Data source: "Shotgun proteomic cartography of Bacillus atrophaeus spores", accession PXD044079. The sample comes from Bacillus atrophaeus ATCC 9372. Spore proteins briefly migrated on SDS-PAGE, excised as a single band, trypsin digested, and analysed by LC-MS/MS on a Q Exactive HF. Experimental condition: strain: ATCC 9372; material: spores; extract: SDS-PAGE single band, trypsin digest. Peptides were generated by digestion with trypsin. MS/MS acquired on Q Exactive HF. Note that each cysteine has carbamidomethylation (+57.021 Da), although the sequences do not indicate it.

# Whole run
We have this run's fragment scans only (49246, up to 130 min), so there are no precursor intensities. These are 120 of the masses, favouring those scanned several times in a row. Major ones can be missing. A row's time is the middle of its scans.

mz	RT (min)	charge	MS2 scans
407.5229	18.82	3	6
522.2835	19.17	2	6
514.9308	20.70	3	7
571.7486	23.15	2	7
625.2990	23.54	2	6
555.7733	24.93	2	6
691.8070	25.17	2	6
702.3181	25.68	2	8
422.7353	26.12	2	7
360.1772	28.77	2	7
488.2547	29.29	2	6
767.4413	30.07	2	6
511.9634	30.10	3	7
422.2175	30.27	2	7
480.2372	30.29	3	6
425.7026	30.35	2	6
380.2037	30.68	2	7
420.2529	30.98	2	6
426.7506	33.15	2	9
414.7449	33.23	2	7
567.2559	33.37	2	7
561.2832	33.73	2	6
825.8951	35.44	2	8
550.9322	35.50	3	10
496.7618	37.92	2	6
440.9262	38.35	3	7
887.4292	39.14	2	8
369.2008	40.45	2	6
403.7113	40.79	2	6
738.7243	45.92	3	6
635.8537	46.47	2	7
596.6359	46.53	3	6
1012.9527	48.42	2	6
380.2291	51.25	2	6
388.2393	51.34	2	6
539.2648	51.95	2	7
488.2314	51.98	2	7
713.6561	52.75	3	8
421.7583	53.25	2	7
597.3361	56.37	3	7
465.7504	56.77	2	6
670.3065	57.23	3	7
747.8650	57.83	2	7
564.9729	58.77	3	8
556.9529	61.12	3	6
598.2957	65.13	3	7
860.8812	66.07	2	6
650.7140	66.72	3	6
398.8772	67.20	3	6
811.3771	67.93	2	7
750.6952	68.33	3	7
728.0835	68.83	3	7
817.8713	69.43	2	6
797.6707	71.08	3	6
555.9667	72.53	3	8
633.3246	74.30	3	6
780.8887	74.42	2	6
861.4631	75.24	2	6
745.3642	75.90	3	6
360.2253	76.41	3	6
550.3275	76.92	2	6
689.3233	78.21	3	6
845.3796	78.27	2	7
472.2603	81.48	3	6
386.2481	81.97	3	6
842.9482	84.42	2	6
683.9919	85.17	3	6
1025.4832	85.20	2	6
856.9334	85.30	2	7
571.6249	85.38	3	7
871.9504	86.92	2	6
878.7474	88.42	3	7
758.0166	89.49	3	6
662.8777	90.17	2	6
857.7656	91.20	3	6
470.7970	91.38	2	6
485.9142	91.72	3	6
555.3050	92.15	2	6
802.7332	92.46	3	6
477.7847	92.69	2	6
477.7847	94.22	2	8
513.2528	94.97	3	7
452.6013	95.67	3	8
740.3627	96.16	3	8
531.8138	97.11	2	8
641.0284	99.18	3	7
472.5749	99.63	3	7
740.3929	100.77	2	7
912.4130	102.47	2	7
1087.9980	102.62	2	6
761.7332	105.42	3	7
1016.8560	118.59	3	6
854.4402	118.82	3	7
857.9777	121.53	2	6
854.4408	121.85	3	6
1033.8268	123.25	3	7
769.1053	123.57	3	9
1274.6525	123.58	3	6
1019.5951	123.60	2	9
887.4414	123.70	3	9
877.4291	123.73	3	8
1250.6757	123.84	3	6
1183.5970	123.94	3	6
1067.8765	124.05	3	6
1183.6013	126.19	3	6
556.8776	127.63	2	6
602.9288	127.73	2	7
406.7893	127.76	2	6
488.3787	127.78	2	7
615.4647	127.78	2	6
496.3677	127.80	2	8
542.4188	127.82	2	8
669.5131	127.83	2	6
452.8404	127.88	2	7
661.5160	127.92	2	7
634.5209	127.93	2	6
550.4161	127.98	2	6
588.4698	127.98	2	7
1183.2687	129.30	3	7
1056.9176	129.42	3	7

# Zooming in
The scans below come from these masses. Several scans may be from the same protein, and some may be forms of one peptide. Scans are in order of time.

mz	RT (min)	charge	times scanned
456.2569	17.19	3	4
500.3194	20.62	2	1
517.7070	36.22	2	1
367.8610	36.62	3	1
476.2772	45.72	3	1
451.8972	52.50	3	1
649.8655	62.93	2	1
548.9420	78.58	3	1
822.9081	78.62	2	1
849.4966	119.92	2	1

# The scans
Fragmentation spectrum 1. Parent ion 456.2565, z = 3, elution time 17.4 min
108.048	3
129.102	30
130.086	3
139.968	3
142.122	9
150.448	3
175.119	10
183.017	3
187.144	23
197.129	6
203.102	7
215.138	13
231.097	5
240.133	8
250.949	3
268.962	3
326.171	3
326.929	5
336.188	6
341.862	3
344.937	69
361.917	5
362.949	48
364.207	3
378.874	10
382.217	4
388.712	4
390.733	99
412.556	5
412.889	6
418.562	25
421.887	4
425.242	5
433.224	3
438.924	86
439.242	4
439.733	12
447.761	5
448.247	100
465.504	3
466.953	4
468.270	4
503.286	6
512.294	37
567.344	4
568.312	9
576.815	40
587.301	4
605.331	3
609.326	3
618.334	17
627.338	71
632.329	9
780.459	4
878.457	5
Ions assigned: 448.247 [y8++], 390.733 [y7++], 627.338 [y11++], 576.815 [y10++], 512.294 [y9++], 418.562 [y11+++], 187.144 [a2], 618.334 [y11-H2O++], 215.138 [b2], 439.733 [y8-NH3++], 175.119 [y1], 568.312 [b10++], 203.102 [internal TE-CO], 197.129 [b2-H2O], 231.097 [internal TE], 878.457 [y8-NH3], 468.270 [y4], 780.459 [y7], 382.217 [y7-NH3++], 587.301 [b5], 326.171 [b3-H2O], 341.862 [y9+++]
Interpretation: ITEKN[Deamidated]GRVHVGR 99%
Protein: YodI (BATR1942_08500, A0ABN3ZCR7)

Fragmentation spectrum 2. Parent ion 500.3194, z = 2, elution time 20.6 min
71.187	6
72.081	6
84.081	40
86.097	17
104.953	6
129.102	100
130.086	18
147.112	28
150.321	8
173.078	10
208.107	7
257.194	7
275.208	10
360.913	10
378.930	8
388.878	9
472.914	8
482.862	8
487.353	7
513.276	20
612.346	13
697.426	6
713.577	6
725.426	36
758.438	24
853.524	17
Ions assigned: 129.102 [y1-H2O], 84.081 [imm K-NH3], 725.426 [b6], 147.112 [y1], 513.276 [b4], 130.086 [y1-NH3], 853.524 [b7], 86.097 [imm L/I], 612.346 [b5], 275.208 [y2], 257.194 [y2-H2O], 487.353 [y4], 72.081 [imm V]
Interpretation: RQIDVLKK 99%
Protein: Activator of protein kinase McsB (BATR1942_19030, A0ABM5M3F7)

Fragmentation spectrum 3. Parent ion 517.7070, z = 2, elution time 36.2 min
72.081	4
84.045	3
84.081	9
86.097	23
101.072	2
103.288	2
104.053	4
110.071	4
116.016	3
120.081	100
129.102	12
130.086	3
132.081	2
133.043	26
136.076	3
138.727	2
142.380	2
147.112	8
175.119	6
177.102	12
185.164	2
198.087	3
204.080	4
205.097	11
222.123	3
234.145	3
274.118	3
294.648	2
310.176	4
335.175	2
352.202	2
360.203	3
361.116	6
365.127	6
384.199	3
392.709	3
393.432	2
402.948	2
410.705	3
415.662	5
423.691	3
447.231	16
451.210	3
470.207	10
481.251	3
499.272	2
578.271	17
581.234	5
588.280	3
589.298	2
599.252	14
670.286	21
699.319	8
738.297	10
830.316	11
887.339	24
Ions assigned: 120.081 [imm F], 133.043 [imm C(cam)], 887.339 [y7], 670.286 [y5], 599.252 [y4], 177.102 [a2], 129.102 [y1-H2O], 205.097 [b2], 830.316 [y6], 470.207 [y3], 84.081 [imm K-NH3], 147.112 [y1], 361.116 [internal CAE], 365.127 [b3], 415.662 [y6++], 581.234 [y4-H2O], 310.176 [y2], 130.086 [y1-NH3], 136.076 [imm Y], 84.045 [imm E-H2O]
Interpretation: FGCAECYK 99%
Protein: Activator of protein kinase McsB (BATR1942_19030, A0ABM5M3F7)

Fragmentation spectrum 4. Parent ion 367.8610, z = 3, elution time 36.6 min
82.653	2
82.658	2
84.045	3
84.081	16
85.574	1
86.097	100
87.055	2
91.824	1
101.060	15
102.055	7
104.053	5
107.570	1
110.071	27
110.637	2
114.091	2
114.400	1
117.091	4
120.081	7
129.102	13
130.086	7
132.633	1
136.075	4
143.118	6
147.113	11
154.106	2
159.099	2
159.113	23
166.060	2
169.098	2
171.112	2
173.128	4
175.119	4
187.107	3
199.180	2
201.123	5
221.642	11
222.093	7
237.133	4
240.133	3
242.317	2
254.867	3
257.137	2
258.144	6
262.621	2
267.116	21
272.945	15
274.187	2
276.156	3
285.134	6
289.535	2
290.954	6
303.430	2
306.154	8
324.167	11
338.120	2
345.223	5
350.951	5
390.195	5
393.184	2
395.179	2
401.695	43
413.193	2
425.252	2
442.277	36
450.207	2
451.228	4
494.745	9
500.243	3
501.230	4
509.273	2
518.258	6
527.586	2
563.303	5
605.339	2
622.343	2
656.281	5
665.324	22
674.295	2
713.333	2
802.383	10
Ions assigned: 86.097 [imm L/I], 401.695 [y6++], 110.071 [imm H], 159.113 [internal SV-CO], 665.324 [y5], 84.081 [imm K-NH3], 129.102 [y1-H2O], 147.113 [y1], 324.167 [internal SVH], 802.383 [y6], 494.745 [y8++], 306.154 [internal SVH-H2O], 102.055 [imm E], 120.081 [imm F], 130.086 [y1-NH3], 285.134 [internal HF], 258.144 [y2-H2O], 518.258 [y4], 201.123 [b2], 390.195 [y3], 173.128 [a2], 451.228 [y7++], 501.230 [y4-NH3], 237.133 [internal VH], 276.156 [y2], 84.045 [imm E-H2O], 500.243 [y4-H2O], 187.107 [internal SV], 257.137 [internal HF-CO], 413.193 [internal HFQ], 393.184 [y6-NH3++], 87.055 [imm N], 169.098 [internal SV-H2O]
Interpretation: ISVHFQNEK 99%
Protein: Ribonuclease 3 (rnc, A0ABM5LW77)

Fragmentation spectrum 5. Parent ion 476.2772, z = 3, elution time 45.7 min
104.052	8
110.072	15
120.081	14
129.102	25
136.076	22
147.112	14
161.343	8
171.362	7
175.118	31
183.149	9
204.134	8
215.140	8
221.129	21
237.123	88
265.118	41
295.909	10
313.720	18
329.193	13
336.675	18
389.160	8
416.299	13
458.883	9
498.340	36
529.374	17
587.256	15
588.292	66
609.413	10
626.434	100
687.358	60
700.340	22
Ions assigned: 626.434 [y5], 129.102 [y1-H2O], 700.340 [b6], 221.129 [a2], 313.720 [y5++], 110.072 [imm H], 587.256 [b5], 147.112 [y1], 120.081 [imm F], 416.299 [y3], 609.413 [y5-NH3]
Interpretation: TFHSNITPILRK 99%
Protein: Activator of protein kinase McsB (BATR1942_19030, A0ABM5M3F7)

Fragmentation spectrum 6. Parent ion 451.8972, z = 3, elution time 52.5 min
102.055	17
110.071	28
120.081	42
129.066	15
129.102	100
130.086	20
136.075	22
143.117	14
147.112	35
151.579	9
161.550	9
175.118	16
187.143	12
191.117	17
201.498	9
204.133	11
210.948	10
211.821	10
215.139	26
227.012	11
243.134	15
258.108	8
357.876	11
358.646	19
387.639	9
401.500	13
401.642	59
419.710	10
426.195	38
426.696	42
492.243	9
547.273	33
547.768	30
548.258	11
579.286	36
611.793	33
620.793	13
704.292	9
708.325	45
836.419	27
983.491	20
Ions assigned: 708.325 [y5], 120.081 [imm F], 579.286 [y4], 547.273 [y8-H2O++], 611.793 [y9-H2O++], 547.768 [y8-NH3++], 836.419 [y6], 215.139 [a2], 983.491 [y7], 102.055 [imm E], 175.118 [y1], 243.134 [b2], 620.793 [y9++], 492.243 [y7++]
Interpretation: IEQFKEFQER 99%
Protein: Ribonuclease 3 (rnc, A0ABM5LW77)

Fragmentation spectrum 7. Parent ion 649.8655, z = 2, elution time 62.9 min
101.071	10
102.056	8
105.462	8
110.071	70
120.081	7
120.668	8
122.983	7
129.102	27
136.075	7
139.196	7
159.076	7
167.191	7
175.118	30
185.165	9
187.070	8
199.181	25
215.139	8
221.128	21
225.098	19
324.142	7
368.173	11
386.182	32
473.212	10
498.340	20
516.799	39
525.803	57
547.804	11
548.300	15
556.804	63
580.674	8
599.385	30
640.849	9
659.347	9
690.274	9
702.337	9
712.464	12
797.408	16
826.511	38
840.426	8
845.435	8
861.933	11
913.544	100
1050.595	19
Ions assigned: 913.544 [y8], 110.071 [imm H], 525.803 [y9++], 516.799 [y9-H2O++], 826.511 [y7], 386.182 [b3], 599.385 [y5], 175.118 [y1], 221.128 [a2], 498.340 [y4], 1050.595 [y9], 225.098 [internal HS], 712.464 [y6], 368.173 [b3-H2O], 473.212 [b4], 640.849 [precursor-H2O++], 215.139 [internal IT], 120.081 [imm F]
Interpretation: TFHSNITPILR 99%
Protein: Activator of protein kinase McsB (BATR1942_19030, A0ABM5M3F7)

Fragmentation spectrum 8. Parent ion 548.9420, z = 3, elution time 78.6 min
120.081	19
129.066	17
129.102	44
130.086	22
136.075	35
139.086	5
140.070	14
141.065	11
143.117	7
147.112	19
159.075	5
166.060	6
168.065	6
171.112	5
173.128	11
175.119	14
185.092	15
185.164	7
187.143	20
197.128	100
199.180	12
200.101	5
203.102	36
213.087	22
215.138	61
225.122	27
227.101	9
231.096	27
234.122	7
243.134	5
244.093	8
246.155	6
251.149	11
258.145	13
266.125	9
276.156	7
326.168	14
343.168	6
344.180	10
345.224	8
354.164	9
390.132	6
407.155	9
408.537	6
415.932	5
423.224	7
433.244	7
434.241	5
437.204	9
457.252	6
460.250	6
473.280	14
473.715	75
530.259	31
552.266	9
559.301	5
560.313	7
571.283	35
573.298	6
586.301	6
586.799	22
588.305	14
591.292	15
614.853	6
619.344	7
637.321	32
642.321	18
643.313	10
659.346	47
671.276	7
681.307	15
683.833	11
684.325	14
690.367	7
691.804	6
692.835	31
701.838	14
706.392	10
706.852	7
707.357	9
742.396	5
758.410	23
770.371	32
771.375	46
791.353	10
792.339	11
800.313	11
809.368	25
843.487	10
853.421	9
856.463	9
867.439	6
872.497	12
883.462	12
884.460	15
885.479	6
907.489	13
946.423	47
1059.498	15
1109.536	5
Ions assigned: 473.715 [y7++], 215.138 [a2], 946.423 [y7], 129.102 [y1-H2O], 637.321 [y10++], 692.835 [y11-H2O++], 530.259 [y8++], 225.122 [b2-H2O], 809.368 [y6], 586.799 [y9++], 130.086 [y1-NH3], 147.112 [y1], 120.081 [imm F], 681.307 [y5], 1059.498 [y8], 701.838 [y11++], 258.145 [y2-H2O], 792.339 [y6-NH3], 344.180 [a3], 791.353 [y6-H2O], 552.266 [y4], 354.164 [b3-H2O], 423.224 [y3], 276.156 [y2], 586.301 [b5], 243.134 [b2]
Interpretation: ELETLIHQEEFEK 99%
Protein: Activator of protein kinase McsB (BATR1942_19030, A0ABM5M3F7)
Further peaks fit a co-eluting peptide: RADLDAQLVADNIAR (3+, m/z 547.63): 175.119 [y1], 246.155 [y2], 473.280 [y4], 571.283 [b5], 588.305 [y5], 642.321 [b6], 659.346 [y6], 758.410 [y7], 883.462 [b8]

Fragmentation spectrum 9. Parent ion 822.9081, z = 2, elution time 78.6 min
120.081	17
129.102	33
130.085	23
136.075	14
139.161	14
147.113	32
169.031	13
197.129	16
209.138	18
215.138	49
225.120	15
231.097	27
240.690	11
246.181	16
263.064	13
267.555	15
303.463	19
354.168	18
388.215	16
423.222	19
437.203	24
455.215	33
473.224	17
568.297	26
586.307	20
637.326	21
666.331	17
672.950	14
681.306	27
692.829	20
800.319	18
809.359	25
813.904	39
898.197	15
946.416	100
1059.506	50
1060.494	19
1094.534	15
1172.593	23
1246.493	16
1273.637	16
The same neutral mass as scan 8, at another charge and at about the same time. The peaks in common include that scan's b5, y1, y3, y5, y6, y7, y8 and y10++.
Ions assigned: 946.416 [y7], 1059.506 [y8], 215.138 [a2], 813.904 [precursor-H2O++], 129.102 [y1-H2O], 455.215 [b4-H2O], 147.113 [y1], 231.097 [internal ET], 681.306 [y5], 568.297 [b5-H2O], 809.359 [y6], 130.085 [y1-NH3], 1172.593 [y9], 637.326 [y10++], 586.307 [b5], 423.222 [y3], 354.168 [b3-H2O], 120.081 [imm F], 473.224 [b4], 1273.637 [y10], 225.120 [b2-H2O]
Interpretation: ELETLIHQEEFEK 99%
Protein: Activator of protein kinase McsB (BATR1942_19030, A0ABM5M3F7)

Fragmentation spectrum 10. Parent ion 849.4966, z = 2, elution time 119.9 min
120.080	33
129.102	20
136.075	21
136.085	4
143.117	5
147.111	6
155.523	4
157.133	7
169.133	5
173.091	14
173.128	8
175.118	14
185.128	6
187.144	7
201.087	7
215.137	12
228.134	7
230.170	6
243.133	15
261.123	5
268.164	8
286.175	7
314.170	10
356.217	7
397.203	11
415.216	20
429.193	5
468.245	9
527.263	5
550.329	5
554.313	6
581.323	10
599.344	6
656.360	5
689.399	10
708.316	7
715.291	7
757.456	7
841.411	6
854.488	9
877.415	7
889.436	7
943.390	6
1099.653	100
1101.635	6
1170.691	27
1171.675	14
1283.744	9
Ions assigned: 1099.653 [y10], 1170.691 [y11], 415.216 [b4], 129.102 [y1-H2O], 243.133 [internal LE], 173.091 [b2], 215.137 [internal LE-CO], 397.203 [b4-H2O], 689.399 [y6], 314.170 [internal ALE], 581.323 [b6-H2O], 268.164 [b3-H2O], 286.175 [b3], 356.217 [internal LEL], 157.133 [internal AL-CO], 185.128 [internal AL], 147.111 [y1], 599.344 [b6], 550.329 [y10++]
Interpretation: TALELAPSLLGCLLVK 90%
Protein: Putative 3-methyladenine DNA glycosylase (BATR1942_17265, A0ABM5M2I8)

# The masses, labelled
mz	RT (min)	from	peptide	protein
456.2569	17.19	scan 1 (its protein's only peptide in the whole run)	ITEKN[Deamidated]GRVHVGR	YodI (A0ABN3ZCR7) (rests on one peptide)
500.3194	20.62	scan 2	RQIDVLKK	Activator of protein kinase McsB (A0ABM5M3F7)
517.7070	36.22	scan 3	FGCAECYK	Activator of protein kinase McsB (A0ABM5M3F7)
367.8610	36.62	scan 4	ISVHFQNEK	rnc
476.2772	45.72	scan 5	TFHSNITPILRK	Activator of protein kinase McsB (A0ABM5M3F7)
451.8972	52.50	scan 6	IEQFKEFQER	rnc
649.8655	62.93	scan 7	TFHSNITPILR	Activator of protein kinase McsB (A0ABM5M3F7)
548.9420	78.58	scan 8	ELETLIHQEEFEK	Activator of protein kinase McsB (A0ABM5M3F7)
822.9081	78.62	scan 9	ELETLIHQEEFEK	Activator of protein kinase McsB (A0ABM5M3F7)
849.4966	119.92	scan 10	TALELAPSLLGCLLVK	Putative 3-methyladenine DNA glycosylase (A0ABM5M2I8)

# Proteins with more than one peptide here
- Scans 2, 3, 5, 7, 8 and 9: 5 peptides of Activator of protein kinase McsB (BATR1942_19030, A0ABM5M3F7). These scans cover residues 38-57 and 81-101 of its 126 residues.
- Scans 4 and 6: 2 peptides of Ribonuclease 3 (rnc, A0ABM5LW77). These scans cover residues 17-35 of its 249 residues.